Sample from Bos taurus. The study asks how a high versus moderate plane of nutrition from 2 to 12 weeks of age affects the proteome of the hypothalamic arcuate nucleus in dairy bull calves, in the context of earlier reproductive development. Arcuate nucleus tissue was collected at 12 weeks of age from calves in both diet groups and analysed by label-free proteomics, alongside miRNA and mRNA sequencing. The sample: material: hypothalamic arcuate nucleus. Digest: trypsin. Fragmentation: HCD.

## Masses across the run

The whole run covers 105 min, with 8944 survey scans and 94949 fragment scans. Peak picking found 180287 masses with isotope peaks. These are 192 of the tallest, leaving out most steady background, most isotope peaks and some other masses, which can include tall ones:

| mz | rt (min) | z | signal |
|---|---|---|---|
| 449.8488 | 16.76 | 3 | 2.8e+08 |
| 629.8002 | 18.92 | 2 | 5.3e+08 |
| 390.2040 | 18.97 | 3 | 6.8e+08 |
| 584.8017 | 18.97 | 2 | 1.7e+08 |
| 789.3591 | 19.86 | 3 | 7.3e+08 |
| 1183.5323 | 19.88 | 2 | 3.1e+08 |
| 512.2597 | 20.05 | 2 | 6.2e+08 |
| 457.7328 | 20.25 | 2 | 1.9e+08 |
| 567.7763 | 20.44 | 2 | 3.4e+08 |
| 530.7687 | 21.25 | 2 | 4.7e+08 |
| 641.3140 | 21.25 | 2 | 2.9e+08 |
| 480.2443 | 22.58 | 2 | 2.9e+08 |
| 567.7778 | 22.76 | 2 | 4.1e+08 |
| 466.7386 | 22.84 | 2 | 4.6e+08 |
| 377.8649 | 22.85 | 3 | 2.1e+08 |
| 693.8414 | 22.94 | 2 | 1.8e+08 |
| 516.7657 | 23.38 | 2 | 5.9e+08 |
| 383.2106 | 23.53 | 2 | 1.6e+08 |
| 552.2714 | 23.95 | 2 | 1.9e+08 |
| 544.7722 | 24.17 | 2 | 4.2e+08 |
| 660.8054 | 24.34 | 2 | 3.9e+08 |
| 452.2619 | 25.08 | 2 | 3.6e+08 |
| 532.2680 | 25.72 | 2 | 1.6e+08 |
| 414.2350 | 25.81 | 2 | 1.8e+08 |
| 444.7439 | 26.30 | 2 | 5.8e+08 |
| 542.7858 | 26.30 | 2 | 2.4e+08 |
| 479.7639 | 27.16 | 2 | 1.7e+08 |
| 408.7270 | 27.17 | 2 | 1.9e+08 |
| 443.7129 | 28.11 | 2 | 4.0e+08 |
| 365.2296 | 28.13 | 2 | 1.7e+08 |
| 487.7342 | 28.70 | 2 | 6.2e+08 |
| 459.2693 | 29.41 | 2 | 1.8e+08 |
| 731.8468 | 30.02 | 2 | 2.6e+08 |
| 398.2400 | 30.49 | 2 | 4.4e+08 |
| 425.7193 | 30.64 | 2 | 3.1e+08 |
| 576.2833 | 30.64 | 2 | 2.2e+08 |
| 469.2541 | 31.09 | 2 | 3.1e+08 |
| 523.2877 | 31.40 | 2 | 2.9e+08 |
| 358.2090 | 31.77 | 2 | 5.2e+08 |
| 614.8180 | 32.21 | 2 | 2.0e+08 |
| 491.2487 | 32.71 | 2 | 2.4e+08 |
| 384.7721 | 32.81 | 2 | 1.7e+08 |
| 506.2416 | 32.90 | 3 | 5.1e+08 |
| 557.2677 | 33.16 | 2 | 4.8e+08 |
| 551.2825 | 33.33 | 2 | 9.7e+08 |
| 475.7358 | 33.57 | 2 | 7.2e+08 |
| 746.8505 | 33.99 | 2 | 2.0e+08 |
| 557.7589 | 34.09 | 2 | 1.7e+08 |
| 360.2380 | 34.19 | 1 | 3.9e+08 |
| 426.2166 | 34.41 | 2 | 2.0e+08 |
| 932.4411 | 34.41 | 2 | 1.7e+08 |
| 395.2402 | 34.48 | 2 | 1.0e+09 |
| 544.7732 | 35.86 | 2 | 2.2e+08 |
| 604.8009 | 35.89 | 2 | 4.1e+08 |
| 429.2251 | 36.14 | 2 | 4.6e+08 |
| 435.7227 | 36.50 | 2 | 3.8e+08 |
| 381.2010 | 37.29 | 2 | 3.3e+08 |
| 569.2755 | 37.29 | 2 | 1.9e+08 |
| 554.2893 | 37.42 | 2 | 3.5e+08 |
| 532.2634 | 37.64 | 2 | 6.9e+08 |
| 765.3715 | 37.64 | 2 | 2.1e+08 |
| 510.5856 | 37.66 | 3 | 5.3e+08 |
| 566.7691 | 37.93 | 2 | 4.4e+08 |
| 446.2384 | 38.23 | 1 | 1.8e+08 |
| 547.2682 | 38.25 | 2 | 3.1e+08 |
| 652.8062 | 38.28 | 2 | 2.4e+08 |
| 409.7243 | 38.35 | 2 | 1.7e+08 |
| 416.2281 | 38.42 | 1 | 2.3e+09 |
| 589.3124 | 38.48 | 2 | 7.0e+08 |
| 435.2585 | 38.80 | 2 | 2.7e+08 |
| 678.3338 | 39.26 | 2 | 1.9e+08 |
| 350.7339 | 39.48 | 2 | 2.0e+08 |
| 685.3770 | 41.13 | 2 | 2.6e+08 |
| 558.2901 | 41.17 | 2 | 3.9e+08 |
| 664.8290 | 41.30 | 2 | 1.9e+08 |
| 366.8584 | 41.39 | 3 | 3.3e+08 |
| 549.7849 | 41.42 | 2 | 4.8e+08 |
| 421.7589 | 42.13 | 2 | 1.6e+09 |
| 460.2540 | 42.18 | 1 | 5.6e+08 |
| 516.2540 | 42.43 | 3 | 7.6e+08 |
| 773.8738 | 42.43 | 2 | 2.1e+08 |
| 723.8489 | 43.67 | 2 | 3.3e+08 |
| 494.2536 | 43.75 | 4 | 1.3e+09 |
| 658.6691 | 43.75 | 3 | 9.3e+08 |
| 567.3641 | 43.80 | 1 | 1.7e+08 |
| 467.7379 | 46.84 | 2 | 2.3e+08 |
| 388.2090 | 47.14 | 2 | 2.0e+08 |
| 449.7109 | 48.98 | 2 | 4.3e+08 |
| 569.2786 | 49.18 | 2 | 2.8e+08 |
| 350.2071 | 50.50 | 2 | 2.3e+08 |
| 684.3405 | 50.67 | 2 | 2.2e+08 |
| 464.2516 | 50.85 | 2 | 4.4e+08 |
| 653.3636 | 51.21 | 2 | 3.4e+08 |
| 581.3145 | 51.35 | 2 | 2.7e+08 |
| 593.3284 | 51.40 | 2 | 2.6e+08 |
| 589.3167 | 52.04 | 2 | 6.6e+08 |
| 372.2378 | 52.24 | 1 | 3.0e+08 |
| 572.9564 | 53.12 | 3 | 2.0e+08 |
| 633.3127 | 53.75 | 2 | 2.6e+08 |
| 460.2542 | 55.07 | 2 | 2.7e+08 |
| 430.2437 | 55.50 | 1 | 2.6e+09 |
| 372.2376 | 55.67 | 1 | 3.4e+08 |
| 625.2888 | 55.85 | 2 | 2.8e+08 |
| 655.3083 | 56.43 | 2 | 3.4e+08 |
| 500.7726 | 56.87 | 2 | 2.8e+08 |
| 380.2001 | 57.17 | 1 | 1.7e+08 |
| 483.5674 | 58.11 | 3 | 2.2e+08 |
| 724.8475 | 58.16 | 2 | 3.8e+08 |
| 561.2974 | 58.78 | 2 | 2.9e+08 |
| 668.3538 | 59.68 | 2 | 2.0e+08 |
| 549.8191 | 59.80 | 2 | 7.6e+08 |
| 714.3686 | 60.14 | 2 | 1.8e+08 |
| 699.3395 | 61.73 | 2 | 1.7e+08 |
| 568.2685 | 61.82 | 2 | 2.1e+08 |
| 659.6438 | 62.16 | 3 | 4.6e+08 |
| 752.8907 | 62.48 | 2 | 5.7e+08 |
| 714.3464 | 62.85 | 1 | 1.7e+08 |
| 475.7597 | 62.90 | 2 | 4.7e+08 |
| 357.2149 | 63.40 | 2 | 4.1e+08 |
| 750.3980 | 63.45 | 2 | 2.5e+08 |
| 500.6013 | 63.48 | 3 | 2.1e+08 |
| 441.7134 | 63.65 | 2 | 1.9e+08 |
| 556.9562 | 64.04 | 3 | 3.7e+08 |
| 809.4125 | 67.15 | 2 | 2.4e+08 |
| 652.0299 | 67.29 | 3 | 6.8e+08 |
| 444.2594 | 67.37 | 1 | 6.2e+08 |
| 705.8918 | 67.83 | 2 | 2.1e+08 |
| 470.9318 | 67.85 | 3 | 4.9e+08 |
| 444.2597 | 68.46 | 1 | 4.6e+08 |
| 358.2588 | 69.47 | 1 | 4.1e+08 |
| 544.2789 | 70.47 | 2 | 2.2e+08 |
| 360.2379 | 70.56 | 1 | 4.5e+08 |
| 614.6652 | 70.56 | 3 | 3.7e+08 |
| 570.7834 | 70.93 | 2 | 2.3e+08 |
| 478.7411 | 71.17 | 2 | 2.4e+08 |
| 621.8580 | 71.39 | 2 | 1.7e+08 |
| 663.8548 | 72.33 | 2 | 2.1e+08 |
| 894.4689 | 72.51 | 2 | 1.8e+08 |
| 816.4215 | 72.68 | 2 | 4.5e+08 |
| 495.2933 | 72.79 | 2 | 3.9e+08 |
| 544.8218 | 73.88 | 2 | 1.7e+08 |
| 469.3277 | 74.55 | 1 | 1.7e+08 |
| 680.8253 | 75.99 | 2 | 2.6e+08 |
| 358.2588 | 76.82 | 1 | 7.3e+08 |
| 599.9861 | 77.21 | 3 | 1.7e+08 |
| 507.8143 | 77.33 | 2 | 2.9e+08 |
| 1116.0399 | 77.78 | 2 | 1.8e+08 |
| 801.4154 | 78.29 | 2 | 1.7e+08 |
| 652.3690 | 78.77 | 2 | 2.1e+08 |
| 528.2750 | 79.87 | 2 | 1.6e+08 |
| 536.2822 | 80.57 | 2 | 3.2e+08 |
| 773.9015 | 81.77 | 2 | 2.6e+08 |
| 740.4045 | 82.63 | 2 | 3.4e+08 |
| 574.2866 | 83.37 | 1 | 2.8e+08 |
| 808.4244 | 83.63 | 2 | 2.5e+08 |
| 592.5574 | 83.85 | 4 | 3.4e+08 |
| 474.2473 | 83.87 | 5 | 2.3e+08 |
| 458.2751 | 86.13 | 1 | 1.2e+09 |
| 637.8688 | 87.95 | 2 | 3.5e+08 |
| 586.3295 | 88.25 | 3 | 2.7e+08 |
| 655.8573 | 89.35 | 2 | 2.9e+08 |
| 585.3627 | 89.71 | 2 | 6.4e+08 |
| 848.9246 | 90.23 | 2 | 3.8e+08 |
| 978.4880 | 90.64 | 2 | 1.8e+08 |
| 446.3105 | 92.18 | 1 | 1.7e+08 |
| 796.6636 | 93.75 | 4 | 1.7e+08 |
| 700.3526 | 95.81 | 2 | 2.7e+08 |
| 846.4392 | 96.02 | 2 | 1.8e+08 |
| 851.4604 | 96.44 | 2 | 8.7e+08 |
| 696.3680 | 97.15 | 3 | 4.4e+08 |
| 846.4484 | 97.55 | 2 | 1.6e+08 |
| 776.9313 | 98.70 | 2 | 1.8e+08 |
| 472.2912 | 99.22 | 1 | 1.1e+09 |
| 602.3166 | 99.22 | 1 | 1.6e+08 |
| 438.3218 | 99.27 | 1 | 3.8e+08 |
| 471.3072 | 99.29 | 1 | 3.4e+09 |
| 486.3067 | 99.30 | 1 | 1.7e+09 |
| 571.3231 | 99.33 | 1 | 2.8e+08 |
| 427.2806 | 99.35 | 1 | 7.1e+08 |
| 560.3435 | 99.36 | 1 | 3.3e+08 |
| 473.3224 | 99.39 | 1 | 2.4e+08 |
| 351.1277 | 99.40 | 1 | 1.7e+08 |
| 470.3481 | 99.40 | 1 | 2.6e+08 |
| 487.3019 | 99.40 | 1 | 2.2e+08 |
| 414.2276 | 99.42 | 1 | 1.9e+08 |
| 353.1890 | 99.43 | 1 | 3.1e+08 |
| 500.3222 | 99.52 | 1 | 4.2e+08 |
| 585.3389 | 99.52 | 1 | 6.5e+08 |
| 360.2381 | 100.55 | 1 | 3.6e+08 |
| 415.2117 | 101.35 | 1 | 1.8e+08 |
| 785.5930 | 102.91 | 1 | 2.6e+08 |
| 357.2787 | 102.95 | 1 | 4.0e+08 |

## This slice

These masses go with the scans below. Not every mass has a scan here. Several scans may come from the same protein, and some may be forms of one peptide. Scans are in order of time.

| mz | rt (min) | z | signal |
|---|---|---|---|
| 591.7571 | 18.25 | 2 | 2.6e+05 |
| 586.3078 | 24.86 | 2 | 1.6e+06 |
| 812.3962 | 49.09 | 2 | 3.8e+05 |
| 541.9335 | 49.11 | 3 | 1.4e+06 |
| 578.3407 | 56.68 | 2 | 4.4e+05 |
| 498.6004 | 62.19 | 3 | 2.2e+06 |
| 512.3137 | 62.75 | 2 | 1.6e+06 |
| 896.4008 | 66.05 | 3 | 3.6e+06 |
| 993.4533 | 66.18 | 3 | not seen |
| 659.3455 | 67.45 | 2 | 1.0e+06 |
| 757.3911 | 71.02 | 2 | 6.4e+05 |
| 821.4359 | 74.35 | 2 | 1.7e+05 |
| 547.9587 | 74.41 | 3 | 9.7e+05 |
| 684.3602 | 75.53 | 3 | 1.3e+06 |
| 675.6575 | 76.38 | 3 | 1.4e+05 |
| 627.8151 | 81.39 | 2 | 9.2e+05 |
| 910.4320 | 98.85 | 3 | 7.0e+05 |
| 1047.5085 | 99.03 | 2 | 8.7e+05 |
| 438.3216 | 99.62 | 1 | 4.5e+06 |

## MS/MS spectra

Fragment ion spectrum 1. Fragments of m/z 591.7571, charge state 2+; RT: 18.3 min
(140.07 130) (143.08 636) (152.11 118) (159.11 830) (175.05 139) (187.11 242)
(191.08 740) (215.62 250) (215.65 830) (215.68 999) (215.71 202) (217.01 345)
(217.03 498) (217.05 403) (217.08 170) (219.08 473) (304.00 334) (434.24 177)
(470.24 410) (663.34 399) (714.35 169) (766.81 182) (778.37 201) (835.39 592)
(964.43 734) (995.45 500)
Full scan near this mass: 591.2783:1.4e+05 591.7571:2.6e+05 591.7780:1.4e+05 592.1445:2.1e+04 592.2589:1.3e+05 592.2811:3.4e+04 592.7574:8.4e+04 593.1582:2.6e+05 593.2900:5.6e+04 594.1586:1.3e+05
Peptide: SMEGDAGTATSR, 90%
Source protein: SDPR protein (CAVIN2, Q17QZ6)
Annotated peaks:
m/z 191.08: a2
m/z 964.43: y10
m/z 835.39: y9
m/z 219.08: b2
m/z 663.34: y7
m/z 778.37: y8
m/z 434.24: y4

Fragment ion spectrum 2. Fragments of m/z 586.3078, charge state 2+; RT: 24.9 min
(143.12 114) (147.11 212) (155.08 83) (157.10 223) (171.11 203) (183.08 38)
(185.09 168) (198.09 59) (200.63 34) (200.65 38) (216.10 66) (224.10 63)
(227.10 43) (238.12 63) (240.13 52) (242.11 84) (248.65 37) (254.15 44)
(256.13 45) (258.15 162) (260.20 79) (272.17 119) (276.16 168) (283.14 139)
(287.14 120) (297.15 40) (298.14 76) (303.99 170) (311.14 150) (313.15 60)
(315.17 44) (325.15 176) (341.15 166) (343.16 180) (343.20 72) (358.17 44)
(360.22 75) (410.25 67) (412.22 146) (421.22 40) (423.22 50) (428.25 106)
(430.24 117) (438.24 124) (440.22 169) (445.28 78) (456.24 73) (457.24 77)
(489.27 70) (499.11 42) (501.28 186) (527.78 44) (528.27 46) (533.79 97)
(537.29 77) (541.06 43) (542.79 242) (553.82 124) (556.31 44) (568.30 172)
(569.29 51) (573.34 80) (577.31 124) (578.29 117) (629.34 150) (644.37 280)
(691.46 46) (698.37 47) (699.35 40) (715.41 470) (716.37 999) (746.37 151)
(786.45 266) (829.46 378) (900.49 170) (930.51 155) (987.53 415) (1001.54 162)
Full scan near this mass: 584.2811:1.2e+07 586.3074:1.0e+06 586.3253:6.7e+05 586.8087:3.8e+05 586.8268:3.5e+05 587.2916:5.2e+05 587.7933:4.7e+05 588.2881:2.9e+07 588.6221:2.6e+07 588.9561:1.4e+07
Peptide: SPGTISQASAPR, 99%
Source protein: Dematin (DMTN, Q08DM1)
Annotated peaks:
m/z 716.37: y7
m/z 987.53: y10
m/z 829.46: y8
m/z 542.79: y11^2+
m/z 157.10: a2
m/z 501.28: y5
m/z 343.16: b4
m/z 325.15: b4-H2O
m/z 185.09: b2
m/z 930.51: y9
m/z 629.34: y6
m/z 577.31: precursor-H2O^2+
m/z 438.24: b5-H2O
m/z 287.14: internal SQA
m/z 272.17: y2
m/z 430.24: y4
m/z 428.25: a5
m/z 533.79: y11-H2O^2+
m/z 242.11: b3
m/z 155.08: internal PG
m/z 457.24: y9-NH3^2+
m/z 456.24: b5
m/z 343.20: y3
m/z 216.10: internal SQ
m/z 238.12: internal PGT-H2O
m/z 224.10: b3-H2O
m/z 198.09: internal SQ-H2O
m/z 256.13: internal PGT
m/z 358.17: internal QASA
m/z 315.17: y6^2+
m/z 699.35: y7-NH3

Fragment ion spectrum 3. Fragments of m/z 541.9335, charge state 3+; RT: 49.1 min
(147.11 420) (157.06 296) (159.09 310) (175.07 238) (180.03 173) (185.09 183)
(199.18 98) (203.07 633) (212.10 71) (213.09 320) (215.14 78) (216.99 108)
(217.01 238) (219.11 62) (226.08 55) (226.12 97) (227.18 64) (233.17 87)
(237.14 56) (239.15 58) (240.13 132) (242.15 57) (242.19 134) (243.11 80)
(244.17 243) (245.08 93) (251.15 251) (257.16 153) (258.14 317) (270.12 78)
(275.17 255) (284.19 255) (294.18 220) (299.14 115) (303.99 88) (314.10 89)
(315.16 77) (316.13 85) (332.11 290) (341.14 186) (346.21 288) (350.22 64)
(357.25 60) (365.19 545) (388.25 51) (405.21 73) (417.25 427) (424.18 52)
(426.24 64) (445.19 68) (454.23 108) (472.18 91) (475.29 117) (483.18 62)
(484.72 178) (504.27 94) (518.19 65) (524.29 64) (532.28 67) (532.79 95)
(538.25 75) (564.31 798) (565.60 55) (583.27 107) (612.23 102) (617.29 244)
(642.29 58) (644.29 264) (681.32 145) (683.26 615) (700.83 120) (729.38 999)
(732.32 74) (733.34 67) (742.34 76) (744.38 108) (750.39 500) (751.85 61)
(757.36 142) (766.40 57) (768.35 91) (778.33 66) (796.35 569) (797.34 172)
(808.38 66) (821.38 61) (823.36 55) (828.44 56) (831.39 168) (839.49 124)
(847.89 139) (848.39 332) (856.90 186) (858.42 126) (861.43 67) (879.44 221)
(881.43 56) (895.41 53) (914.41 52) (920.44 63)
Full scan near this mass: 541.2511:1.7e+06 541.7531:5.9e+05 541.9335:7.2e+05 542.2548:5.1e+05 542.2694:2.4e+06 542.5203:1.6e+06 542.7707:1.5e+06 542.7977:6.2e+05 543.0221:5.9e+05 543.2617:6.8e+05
Peptide: DTHEEALVPQDIEK, 99%
Source protein: Niban apoptosis regulator 1 (NIBAN1, F1N2F1)
Annotated peaks:
m/z 729.38: y6
m/z 683.26: b6
m/z 796.35: b7
m/z 365.19: y6^2+
m/z 147.11: y1
m/z 258.14: y2-H2O
m/z 341.14: internal PQD
m/z 583.27: internal PQDIE
m/z 612.23: b5
m/z 504.27: y4
m/z 768.35: a7
m/z 778.33: b7-H2O
m/z 483.18: b4
m/z 828.44: y7
m/z 895.41: b8
Apparently also in the isolation window: SDEWFAAQK [z=2] - b2 203.07, y2 275.17, b3 332.11, y3 346.21, y4 417.25, b4 518.19, y5 564.31, y6 750.39, y7 879.44

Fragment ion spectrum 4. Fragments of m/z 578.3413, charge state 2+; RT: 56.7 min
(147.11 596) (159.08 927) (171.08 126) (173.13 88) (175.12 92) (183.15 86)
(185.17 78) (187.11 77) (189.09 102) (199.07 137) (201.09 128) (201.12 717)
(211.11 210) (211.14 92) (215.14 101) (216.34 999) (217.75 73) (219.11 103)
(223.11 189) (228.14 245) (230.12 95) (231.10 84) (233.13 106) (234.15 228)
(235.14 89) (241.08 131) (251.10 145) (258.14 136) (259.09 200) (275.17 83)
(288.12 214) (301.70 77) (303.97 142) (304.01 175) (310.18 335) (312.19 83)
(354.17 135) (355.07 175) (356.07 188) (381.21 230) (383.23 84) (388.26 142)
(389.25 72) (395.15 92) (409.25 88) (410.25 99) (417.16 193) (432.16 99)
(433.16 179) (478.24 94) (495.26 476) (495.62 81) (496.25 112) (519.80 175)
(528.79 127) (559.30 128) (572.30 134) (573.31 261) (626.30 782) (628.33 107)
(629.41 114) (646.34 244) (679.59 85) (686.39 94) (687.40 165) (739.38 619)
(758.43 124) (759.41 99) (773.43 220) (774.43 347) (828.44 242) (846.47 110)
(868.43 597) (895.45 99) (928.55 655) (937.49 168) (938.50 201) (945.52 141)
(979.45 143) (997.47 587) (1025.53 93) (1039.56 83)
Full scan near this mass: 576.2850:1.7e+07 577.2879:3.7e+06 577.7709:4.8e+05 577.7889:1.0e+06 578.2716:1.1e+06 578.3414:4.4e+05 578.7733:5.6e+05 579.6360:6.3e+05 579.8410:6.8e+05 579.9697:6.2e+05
Peptide: VQGLELQQIK, 90%
Source protein: PX domain-containing protein kinase-like protein (PXK, A0AAA9ST10)
Annotated peaks:
m/z 928.55: y8
m/z 147.11: y1
m/z 228.14: b2
m/z 381.21: b4-NH3
m/z 211.11: b2-NH3
m/z 519.80: y9-H2O^2+
m/z 388.26: y3
m/z 758.43: y6
m/z 629.41: y5

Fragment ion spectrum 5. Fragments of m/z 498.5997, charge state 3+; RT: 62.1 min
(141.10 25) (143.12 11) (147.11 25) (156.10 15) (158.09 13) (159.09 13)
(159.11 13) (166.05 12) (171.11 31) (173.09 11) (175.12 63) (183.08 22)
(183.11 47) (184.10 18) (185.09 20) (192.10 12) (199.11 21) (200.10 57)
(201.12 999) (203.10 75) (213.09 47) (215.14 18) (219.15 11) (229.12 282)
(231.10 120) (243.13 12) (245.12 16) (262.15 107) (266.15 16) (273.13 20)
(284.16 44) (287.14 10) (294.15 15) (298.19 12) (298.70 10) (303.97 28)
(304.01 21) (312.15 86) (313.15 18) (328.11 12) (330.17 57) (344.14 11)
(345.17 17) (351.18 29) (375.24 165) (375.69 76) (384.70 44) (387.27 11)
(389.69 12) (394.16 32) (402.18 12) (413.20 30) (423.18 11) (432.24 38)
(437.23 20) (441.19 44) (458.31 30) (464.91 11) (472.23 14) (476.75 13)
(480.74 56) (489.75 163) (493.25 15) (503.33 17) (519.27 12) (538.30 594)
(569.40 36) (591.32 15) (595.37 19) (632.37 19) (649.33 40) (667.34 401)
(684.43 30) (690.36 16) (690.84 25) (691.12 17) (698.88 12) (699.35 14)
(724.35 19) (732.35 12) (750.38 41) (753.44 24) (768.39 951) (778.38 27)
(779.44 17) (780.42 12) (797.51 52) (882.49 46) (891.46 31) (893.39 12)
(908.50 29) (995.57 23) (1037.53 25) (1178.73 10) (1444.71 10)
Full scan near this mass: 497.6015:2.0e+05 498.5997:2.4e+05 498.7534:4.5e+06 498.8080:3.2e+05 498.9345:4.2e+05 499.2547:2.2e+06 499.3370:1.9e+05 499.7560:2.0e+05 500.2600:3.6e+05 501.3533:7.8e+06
Peptide: PTNWIEGTHAVLR, 90%
Source protein: Nectin-1 (NECTIN1, A0AAA9SIV1)
Annotated peaks:
m/z 175.12: y1
m/z 882.49: y8
m/z 171.11: a2
m/z 458.31: y4
m/z 753.44: y7
m/z 995.57: y9
m/z 199.11: b2
m/z 595.37: y5
m/z 313.15: b3
m/z 690.36: y12-NH3^2+
m/z 591.32: y10^2+
m/z 159.09: W immonium
m/z 158.09: y1-NH3
m/z 298.19: y5^2+
m/z 698.88: y12^2+
m/z 387.27: y3

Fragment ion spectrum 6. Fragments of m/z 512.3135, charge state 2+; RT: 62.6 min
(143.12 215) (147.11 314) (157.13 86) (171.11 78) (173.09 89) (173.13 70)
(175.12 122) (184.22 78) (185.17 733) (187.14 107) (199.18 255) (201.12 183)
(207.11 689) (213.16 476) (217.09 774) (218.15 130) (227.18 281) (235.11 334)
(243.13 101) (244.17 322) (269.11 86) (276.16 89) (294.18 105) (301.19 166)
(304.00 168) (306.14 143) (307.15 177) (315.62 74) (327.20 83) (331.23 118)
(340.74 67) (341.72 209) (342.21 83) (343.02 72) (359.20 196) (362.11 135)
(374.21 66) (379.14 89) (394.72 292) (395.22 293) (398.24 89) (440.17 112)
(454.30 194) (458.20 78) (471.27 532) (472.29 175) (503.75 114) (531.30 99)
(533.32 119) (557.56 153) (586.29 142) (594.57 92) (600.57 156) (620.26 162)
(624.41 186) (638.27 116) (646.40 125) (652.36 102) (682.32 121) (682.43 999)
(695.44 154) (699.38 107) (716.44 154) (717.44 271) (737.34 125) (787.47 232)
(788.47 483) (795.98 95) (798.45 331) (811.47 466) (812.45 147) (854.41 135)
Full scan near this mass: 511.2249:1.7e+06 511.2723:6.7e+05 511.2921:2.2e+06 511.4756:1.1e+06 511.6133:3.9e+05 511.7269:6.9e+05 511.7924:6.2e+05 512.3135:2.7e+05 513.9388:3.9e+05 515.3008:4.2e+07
Peptide: LVEPLLSPR, 95%
Source protein: Septin (SEPTIN5, A0A3Q1MEH4)
Annotated peaks:
m/z 682.43: y6
m/z 185.17: a2
m/z 213.16: b2
m/z 811.47: y7
m/z 341.72: y6^2+
m/z 359.20: y3
m/z 472.29: y4
m/z 175.12: y1
m/z 342.21: b3

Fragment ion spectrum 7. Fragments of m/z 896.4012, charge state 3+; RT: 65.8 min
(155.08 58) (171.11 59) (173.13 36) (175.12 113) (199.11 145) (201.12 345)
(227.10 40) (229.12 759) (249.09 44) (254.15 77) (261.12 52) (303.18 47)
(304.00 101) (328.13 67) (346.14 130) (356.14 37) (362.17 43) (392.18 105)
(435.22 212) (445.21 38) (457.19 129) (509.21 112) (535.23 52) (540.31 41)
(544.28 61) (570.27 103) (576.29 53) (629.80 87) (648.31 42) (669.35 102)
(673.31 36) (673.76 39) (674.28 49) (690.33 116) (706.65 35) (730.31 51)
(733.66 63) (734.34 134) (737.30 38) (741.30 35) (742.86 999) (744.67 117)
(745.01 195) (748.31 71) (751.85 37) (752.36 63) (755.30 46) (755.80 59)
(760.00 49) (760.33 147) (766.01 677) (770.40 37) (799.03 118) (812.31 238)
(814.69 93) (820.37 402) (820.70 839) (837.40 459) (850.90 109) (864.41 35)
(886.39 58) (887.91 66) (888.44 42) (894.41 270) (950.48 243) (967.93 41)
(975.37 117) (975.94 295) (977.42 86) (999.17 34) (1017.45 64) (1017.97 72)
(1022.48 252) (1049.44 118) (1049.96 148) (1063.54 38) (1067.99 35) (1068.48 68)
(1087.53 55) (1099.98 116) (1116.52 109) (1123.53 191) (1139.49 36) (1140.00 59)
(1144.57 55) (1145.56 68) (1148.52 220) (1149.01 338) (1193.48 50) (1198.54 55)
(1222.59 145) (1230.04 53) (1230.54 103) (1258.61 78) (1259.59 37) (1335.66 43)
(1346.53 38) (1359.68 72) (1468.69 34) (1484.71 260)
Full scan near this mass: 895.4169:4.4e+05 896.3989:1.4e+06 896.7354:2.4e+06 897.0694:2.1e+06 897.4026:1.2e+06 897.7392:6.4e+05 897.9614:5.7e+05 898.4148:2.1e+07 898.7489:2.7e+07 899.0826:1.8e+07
Peptide: VEYPTM[+15.9949]YSTDPENGHIFNC[+57.0215]IQR, 99%
Source protein: Glutathione S-transferase 3, mitochondrial (MGST3, Q3T100)
Annotated peaks:
m/z 742.86: y12^2+
m/z 229.12: b2
m/z 766.01: y19^3+
m/z 837.40: y6
m/z 820.37: y6-NH3
m/z 201.12: a2
m/z 1149.01: y19^2+ iso1
m/z 975.94: y16^2+
m/z 894.41: y15^2+
m/z 1484.71: y12
m/z 950.48: y7
m/z 1148.52: y19^2+
m/z 199.11: internal PT
m/z 734.34: y12-NH3^2+
m/z 346.14: internal PTM[+15.9949]
m/z 1049.44: y17^2+
m/z 1099.98: y18^2+
m/z 690.33: y5
m/z 175.12: y1
m/z 509.21: internal YPTM[+15.9949]
m/z 850.90: y14^2+
m/z 392.18: b3
m/z 1230.54: y20^2+ iso1
m/z 629.80: y10^2+
m/z 1258.61: y10
m/z 328.13: internal PTM[+15.9949]-H2O
m/z 544.28: y8^2+
m/z 171.11: internal PT-CO
m/z 1140.00: y19-NH3^2+
m/z 1144.57: y9
m/z 1087.53: y8
m/z 1230.04: y20^2+
m/z 576.29: y4
m/z 535.23: internal IFNC[+57.0215]
m/z 261.12: internal YP
m/z 303.18: y2
m/z 249.09: internal TM[+15.9949]
m/z 362.17: internal YPT
m/z 648.31: internal PENGHI
m/z 227.10: internal PE
m/z 673.31: y5-NH3
m/z 1139.49: y19-H2O^2+
m/z 1067.99: y18-CH4SO^2+

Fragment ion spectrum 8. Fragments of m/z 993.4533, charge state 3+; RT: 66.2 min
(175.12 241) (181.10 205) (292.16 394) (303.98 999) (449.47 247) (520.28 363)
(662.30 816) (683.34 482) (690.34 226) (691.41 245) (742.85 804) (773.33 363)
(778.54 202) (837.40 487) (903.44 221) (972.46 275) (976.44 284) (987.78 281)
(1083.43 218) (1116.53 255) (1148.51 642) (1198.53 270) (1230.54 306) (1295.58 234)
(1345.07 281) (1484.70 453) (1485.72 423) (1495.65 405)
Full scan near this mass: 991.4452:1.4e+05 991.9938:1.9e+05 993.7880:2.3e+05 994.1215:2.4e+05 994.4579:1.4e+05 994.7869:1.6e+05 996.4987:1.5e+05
Relative to scan 7, the neutral mass is about 291.16 Da heavier. Recurring here: that scan's y1, y5, y6, y12, y12^2+ and y19^2+. Moved by the same mass: scan 7's b2 to 520.28 (b4 here), b3 to 683.34 (b5 here).
Peptide: YKVEYPTM[+15.9949]YSTDPENGHIFNC[+57.0215]IQR, 90%
Source protein: Glutathione S-transferase 3, mitochondrial (MGST3, Q3T100)
Annotated peaks:
m/z 742.85: y12^2+
m/z 1148.51: y19^2+
m/z 837.40: y6
m/z 683.34: b5
m/z 1484.70: y12
m/z 292.16: b2
m/z 520.28: b4
m/z 987.78: precursor-NH3^3+
m/z 175.12: y1
m/z 690.34: y5

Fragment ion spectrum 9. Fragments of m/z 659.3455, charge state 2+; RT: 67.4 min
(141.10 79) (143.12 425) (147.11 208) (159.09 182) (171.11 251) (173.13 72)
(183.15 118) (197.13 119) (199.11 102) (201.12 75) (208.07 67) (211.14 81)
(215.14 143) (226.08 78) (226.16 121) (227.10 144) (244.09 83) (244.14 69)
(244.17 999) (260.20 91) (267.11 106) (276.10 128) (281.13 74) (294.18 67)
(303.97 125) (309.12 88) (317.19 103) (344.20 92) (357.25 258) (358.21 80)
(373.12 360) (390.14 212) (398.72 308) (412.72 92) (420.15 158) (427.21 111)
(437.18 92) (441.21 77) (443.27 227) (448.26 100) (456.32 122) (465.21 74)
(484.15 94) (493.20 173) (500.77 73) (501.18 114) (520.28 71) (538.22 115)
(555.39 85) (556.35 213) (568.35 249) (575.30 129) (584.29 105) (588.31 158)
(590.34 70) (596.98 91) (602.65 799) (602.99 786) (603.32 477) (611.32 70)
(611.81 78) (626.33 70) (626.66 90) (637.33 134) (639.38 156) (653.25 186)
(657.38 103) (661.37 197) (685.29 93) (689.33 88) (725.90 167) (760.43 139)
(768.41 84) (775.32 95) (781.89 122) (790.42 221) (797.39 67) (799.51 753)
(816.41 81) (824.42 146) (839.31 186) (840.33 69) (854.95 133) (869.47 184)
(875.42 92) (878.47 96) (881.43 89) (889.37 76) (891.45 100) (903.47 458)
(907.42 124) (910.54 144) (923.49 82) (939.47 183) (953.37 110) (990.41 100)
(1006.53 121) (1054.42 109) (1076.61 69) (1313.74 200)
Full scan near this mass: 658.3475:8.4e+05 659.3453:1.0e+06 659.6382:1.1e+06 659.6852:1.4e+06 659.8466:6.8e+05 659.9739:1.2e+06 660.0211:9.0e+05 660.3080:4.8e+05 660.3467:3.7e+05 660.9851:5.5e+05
Peptide: ENM[+15.9949]QPFVVLPK, 99%
Source protein: Niban apoptosis regulator 1 (NIBAN1, F1N2F1)
Annotated peaks:
m/z 244.17: y2
m/z 799.51: y7
m/z 373.12: b3-H2O
m/z 357.25: y3
m/z 147.11: y1
m/z 910.54: y8-NH3
m/z 456.32: y4
m/z 226.16: y2-H2O
m/z 501.18: b4-H2O
m/z 555.39: y5
m/z 244.09: b2
m/z 226.08: b2-H2O

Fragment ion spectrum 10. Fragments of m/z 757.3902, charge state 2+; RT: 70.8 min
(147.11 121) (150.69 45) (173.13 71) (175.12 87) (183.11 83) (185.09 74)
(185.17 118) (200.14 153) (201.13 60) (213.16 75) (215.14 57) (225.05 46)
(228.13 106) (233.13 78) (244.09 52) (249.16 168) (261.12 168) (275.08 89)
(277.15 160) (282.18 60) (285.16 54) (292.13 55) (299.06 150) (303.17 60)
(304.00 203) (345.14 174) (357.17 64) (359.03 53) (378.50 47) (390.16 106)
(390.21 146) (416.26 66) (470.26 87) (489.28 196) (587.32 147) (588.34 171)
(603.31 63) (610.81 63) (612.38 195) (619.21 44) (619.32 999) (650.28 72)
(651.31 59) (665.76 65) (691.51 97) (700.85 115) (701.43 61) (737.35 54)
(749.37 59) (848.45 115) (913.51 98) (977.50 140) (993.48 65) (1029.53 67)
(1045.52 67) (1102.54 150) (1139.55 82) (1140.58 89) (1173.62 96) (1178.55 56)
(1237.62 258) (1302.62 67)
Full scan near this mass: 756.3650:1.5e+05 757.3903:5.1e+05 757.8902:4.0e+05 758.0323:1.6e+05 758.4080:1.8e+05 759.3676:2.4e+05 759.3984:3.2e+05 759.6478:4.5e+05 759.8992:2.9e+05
Peptide: IYPYEM[+15.9949]LVVTNR, 99%
Source protein: Dematin (DMTN, Q08DM1)
Annotated peaks:
m/z 619.32: y10^2+
m/z 1237.62: y10
m/z 489.28: y4
m/z 588.34: y5
m/z 249.16: a2
m/z 277.15: b2
m/z 587.32: y10-CH4SO^2+
m/z 390.21: y3
m/z 977.50: y8
m/z 700.85: y11^2+
m/z 913.51: y8-CH4SO
m/z 1173.62: y10-CH4SO
m/z 1140.58: y9
m/z 175.12: y1
m/z 610.81: y10-NH3^2+
m/z 701.43: y6

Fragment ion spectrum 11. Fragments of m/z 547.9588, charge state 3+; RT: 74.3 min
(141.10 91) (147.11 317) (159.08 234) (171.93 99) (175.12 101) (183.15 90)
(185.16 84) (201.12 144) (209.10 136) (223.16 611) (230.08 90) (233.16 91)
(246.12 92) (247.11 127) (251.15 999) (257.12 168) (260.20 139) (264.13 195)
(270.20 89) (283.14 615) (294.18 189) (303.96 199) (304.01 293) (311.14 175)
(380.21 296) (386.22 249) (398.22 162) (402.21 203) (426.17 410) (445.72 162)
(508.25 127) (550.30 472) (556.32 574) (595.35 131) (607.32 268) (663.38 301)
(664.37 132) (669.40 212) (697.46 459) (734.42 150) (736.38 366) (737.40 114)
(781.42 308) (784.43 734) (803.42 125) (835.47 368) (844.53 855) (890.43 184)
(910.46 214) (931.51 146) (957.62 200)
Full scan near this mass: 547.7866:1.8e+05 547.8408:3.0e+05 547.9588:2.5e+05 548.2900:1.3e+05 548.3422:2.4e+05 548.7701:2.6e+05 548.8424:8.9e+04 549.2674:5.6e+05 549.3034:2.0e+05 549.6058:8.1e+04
Peptide: AHGLEVEATALGQAFK, 99%
Source protein: Haloacid dehalogenase-like hydrolase domain-containing protein 3 (HDHD3, Q5E9D6)
Annotated peaks:
m/z 550.30: y5
m/z 835.47: y8
m/z 147.11: y1
m/z 663.38: y6
m/z 607.32: b6
m/z 294.18: y2
m/z 890.43: b9-H2O
m/z 257.12: internal GQA
m/z 445.72: b9-H2O^2+
m/z 734.42: y7
m/z 209.10: b2
m/z 508.25: b5
Apparently also in the isolation window: YFDLGLPNR [z=2] - y1 175.12, b2 311.14, y3 386.22, b3 426.17, y5 556.32, y6 669.40, y7 784.43

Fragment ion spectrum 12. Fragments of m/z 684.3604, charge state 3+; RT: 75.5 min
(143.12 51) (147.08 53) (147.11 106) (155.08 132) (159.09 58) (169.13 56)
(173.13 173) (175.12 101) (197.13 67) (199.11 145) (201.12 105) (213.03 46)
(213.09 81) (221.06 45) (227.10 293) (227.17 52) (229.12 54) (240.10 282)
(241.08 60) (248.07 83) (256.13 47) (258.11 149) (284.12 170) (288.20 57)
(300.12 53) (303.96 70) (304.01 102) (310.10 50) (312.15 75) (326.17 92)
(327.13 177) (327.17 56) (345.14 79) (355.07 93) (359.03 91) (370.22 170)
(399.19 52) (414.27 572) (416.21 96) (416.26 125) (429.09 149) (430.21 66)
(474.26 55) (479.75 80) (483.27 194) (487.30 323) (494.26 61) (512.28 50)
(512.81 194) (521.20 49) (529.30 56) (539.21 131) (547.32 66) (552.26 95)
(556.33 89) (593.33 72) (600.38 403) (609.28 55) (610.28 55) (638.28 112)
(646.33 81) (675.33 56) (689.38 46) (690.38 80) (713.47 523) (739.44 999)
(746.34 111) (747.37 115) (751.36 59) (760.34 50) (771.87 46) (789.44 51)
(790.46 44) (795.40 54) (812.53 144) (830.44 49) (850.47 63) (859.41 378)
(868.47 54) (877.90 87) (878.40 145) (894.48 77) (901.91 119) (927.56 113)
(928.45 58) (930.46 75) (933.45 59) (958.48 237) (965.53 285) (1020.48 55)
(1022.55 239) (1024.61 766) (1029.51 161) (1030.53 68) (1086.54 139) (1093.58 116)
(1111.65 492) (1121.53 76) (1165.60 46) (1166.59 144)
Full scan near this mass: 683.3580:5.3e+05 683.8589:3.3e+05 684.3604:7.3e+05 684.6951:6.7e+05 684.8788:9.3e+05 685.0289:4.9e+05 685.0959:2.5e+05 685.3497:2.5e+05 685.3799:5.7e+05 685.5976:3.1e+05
Peptide: AVGM[+15.9949]HSFLVAGPEPLDPAVK, 99%
Source protein: Haloacid dehalogenase-like hydrolase domain-containing protein 3 (HDHD3, Q5E9D6)
Annotated peaks:
m/z 739.44: y7
m/z 414.27: y4
m/z 859.41: b8
m/z 965.53: y9
m/z 1022.55: y10
m/z 958.48: b9
m/z 483.27: y9^2+
m/z 370.22: y7^2+
m/z 284.12: internal GPE
m/z 1029.51: b10
m/z 1086.54: b11
m/z 1093.58: y11
m/z 746.34: b7
m/z 147.11: y1
m/z 552.26: internal PEPLD
m/z 326.17: internal PLD
m/z 479.75: b9^2+
m/z 894.48: b9-CH4SO
m/z 593.33: internal PLDPAV
m/z 430.21: b8^2+
m/z 850.47: y8-H2O
m/z 494.26: internal PLDPA
m/z 529.30: y5
m/z 474.26: y9-H2O^2+
m/z 868.47: y8
m/z 143.12: a2
m/z 512.28: y5-NH3
m/z 830.44: y16-NH3^2+
m/z 1165.60: b12-H2O

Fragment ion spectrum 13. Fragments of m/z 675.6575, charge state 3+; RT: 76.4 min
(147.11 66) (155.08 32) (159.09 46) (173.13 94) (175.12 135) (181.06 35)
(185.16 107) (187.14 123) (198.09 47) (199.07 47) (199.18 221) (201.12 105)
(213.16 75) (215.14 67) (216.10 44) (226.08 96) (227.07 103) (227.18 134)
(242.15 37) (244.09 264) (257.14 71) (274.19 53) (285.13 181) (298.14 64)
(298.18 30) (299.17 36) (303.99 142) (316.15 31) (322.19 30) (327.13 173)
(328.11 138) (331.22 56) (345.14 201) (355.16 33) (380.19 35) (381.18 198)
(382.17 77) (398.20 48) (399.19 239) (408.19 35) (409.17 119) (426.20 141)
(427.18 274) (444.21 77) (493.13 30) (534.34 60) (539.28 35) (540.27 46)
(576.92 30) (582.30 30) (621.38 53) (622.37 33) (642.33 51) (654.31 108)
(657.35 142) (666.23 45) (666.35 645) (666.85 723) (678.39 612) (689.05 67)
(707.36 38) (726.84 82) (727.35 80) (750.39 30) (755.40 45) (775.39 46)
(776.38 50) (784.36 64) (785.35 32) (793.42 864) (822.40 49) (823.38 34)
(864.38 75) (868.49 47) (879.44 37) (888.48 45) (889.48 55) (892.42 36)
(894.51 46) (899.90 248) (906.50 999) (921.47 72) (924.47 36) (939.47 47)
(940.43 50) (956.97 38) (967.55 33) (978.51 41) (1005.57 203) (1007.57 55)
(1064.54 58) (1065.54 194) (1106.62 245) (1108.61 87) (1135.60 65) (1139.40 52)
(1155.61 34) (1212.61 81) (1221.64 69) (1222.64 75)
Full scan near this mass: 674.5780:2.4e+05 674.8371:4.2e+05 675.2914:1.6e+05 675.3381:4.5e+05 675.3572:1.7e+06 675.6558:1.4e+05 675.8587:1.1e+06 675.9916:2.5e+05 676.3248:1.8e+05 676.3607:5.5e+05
Peptide: LLAC[+57.0215]DGNEIDTMFVDRR, 90%
Source protein: Phosphatidylserine lipase ABHD16A (ABHD16A, Q1JPD2)
Annotated peaks:
m/z 899.90: y15^2+
m/z 199.18: a2
m/z 175.12: y1
m/z 227.18: b2
m/z 726.84: y12^2+
m/z 864.38: y14^2+
m/z 784.36: y13^2+
m/z 331.22: y2
m/z 924.47: y7
Apparently also in the isolation window: QDTVIDGSFIVR [z=2] - b2 244.09, y2 274.19, b3 345.14, b4 444.21, y4 534.34, y6 678.39, y7 793.42, y8 906.50, y9 1005.57, y10 1106.62

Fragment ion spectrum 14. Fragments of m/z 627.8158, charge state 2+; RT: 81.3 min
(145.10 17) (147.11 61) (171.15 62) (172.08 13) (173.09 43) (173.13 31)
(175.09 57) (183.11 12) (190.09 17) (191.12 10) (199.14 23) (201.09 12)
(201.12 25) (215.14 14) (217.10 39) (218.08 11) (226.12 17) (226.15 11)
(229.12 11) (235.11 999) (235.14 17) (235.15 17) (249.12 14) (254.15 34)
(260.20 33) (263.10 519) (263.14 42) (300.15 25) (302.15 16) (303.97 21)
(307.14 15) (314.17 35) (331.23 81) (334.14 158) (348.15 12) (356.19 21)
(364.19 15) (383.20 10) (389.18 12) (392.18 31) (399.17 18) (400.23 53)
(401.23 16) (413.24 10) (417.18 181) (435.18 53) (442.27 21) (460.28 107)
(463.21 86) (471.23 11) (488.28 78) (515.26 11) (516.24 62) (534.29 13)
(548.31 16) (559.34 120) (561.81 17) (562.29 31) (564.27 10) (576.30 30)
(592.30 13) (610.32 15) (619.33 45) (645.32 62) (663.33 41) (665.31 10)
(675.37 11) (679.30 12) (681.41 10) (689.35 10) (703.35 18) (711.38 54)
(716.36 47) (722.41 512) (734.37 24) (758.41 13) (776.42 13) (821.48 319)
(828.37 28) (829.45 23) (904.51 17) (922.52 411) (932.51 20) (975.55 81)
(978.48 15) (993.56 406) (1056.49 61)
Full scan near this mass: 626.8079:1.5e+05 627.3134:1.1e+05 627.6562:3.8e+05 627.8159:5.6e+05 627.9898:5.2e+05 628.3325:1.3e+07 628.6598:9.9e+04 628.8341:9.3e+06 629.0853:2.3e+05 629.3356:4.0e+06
Peptide: VVDIYNLMC[+57.0215]K, 90%
Source protein: Glycerophosphocholine choline phosphodiesterase ENPP6 (ENPP6, F1N5C8)
Annotated peaks:
m/z 171.15: a2
m/z 1056.49: y8
m/z 147.11: y1
m/z 314.17: b3
m/z 828.37: y6
m/z 199.14: b2
m/z 307.14: y2
m/z 665.31: y5
Apparently also in the isolation window: DFATVYVEAIK [z=2] - y2 260.20, b2 263.10, y3 331.23, b3 334.14, y4 460.28, y5 559.34, y6 722.41, y7 821.48, y8 922.52, y9 993.56

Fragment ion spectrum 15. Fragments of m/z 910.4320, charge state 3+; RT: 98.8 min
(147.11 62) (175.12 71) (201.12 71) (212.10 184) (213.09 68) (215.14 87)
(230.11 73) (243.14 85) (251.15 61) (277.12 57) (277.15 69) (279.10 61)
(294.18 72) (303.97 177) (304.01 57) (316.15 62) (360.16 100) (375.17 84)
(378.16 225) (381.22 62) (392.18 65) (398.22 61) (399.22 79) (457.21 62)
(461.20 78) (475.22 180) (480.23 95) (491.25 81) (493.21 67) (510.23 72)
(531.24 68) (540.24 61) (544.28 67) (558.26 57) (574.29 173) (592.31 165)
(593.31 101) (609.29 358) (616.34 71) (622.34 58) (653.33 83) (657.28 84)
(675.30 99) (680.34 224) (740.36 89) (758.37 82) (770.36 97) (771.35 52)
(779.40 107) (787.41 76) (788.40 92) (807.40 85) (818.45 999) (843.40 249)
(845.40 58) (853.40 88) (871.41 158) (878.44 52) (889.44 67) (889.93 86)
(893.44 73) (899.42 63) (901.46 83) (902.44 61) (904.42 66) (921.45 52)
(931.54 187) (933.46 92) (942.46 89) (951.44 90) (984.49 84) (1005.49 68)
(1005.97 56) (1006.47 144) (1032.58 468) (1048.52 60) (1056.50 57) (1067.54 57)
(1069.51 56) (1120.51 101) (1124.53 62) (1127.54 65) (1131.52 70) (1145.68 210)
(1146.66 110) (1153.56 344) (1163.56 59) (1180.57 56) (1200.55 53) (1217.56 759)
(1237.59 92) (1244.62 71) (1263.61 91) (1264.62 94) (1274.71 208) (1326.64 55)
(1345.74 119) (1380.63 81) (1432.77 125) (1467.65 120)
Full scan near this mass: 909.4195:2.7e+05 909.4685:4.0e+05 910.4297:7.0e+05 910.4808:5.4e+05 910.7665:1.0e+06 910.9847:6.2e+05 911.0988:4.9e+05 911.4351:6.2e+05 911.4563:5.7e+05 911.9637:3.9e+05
Peptide: VDYLTPDFPTLSYPNYYSLM[+15.9949]TGR, 99%
Source protein: Glycerophosphocholine choline phosphodiesterase ENPP6 (ENPP6, F1N5C8)
Annotated peaks:
m/z 1217.56: y10
m/z 609.29: y10^2+
m/z 1153.56: y10-CH4SO
m/z 843.40: y7
m/z 378.16: b3
m/z 680.34: y6
m/z 574.29: b5-H2O
m/z 1006.47: y8
m/z 1467.65: y12
m/z 1120.51: y9
m/z 593.31: y5
m/z 360.16: b3-H2O
m/z 480.23: y4
m/z 951.44: b8
m/z 889.93: y15^2+
m/z 375.17: internal YPN
m/z 491.25: b4
m/z 1380.63: y11
m/z 399.22: internal PTLS
m/z 461.20: internal TPDF
m/z 175.12: y1
m/z 616.34: y6-CH4SO
m/z 1244.62: b11-H2O
m/z 1131.52: b10-H2O
m/z 904.42: precursor-H2O^3+
m/z 392.18: internal DYL
m/z 457.21: internal PDFP
m/z 1048.52: b9
m/z 1069.51: y18^2+
m/z 1200.55: y10-NH3
Apparently also in the isolation window: SATQSAEITIPVTFQAR [z=2] - b5 475.22, y7 818.45, y8 931.54, y9 1032.58, y11 1274.71, y12 1345.74

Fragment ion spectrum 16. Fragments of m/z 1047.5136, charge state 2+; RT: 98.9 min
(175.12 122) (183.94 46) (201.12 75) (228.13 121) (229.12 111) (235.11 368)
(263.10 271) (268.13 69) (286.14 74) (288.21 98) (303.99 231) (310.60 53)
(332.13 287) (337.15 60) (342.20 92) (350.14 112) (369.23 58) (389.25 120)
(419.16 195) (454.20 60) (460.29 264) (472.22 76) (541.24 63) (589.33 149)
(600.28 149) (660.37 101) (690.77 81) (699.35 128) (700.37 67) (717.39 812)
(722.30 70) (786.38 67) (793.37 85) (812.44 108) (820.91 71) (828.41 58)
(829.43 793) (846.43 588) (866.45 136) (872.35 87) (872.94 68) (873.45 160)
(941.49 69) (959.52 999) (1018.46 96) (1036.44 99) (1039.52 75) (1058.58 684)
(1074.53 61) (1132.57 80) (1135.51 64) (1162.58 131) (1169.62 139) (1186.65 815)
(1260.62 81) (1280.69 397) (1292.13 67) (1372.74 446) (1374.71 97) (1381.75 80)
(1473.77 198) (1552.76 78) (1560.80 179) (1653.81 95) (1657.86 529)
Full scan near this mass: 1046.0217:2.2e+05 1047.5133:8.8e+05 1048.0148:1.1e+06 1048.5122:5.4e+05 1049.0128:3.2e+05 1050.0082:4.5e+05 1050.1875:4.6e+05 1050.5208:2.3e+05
Peptide: DFSSPSTWQVLEGAEATLR, 99%
Source protein: Haloacid dehalogenase-like hydrolase domain-containing protein 3 (HDHD3, Q5E9D6)
Annotated peaks:
m/z 959.52: y9
m/z 1186.65: y11
m/z 717.39: y7
m/z 829.43: y15^2+
m/z 1058.58: y10
m/z 846.43: y8
m/z 1657.86: y15
m/z 1372.74: y12
m/z 235.11: a2
m/z 332.13: b3-H2O
m/z 263.10: b2
m/z 460.29: y4
m/z 1473.77: y13
m/z 419.16: b4-H2O
m/z 1560.80: y14
m/z 589.33: y5
m/z 600.28: internal PSTWQ
m/z 1169.62: y11-NH3
m/z 699.35: internal PSTWQV
m/z 175.12: y1
m/z 228.13: internal QV
m/z 389.25: y3
m/z 350.14: b3
m/z 660.37: y6
m/z 1036.44: b9
m/z 288.21: y2
m/z 342.20: internal VLE
m/z 472.22: internal PSTW
m/z 286.14: internal PST
m/z 820.91: y15-NH3^2+
m/z 722.30: b7
m/z 268.13: internal PST-H2O
m/z 941.49: y9-H2O
m/z 872.94: y16^2+
m/z 700.37: y7-NH3
m/z 1135.51: b10
m/z 828.41: y8-H2O

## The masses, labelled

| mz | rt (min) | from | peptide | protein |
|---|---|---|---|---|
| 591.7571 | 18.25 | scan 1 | SMEGDAGTATSR | CAVIN2 |
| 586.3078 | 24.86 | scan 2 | SPGTISQASAPR | DMTN |
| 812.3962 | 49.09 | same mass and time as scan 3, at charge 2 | DTHEEALVPQDIEK | NIBAN1 |
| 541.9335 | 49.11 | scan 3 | DTHEEALVPQDIEK | NIBAN1 |
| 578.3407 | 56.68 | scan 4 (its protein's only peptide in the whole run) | VQGLELQQIK | PXK (rests on one peptide) |
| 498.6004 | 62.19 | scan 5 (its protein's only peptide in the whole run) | PTNWIEGTHAVLR | NECTIN1 (rests on one peptide) |
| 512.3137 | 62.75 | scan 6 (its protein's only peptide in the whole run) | LVEPLLSPR | SEPTIN5 (rests on one peptide) |
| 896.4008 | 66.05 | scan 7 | VEYPTM[+15.9949]YSTDPENGHIFNC[+57.0215]IQR | MGST3 |
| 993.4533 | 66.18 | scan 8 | YKVEYPTM[+15.9949]YSTDPENGHIFNC[+57.0215]IQR | MGST3 |
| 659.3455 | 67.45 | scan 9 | ENM[+15.9949]QPFVVLPK | NIBAN1 |
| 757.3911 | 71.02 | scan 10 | IYPYEM[+15.9949]LVVTNR | DMTN |
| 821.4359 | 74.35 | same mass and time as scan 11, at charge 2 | AHGLEVEATALGQAFK | HDHD3 |
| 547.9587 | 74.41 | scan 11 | AHGLEVEATALGQAFK | HDHD3 |
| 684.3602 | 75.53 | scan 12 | AVGM[+15.9949]HSFLVAGPEPLDPAVK | HDHD3 |
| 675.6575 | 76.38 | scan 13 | LLAC[+57.0215]DGNEIDTMFVDRR | ABHD16A |
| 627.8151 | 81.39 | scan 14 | VVDIYNLMC[+57.0215]K | ENPP6 |
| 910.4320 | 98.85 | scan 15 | VDYLTPDFPTLSYPNYYSLM[+15.9949]TGR | ENPP6 |
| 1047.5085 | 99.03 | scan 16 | DFSSPSTWQVLEGAEATLR | HDHD3 |
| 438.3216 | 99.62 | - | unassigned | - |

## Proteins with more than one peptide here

- Scans 2 and 10: 2 peptides of Dematin (DMTN, Q08DM1). These scans cover residues 105-116 and 343-354 of its 406 residues.
- Scans 3 and 9: 2 peptides of Niban apoptosis regulator 1 (NIBAN1, F1N2F1). These scans cover residues 255-265 and 839-852 of its 1038 residues.
- Scans 7 and 8: 2 peptides of Glutathione S-transferase 3, mitochondrial (MGST3, Q3T100). These scans cover residues 36-59 of its 152 residues.
- Scans 11, 12 and 16: 3 peptides of Haloacid dehalogenase-like hydrolase domain-containing protein 3 (HDHD3, Q5E9D6). These scans cover residues 35-50, 104-122 and 203-222 of its 251 residues.
- Scans 14 and 15: 2 peptides of Glycerophosphocholine choline phosphodiesterase ENPP6 (ENPP6, F1N5C8). These scans cover residues 60-82 and 387-396 of its 445 residues.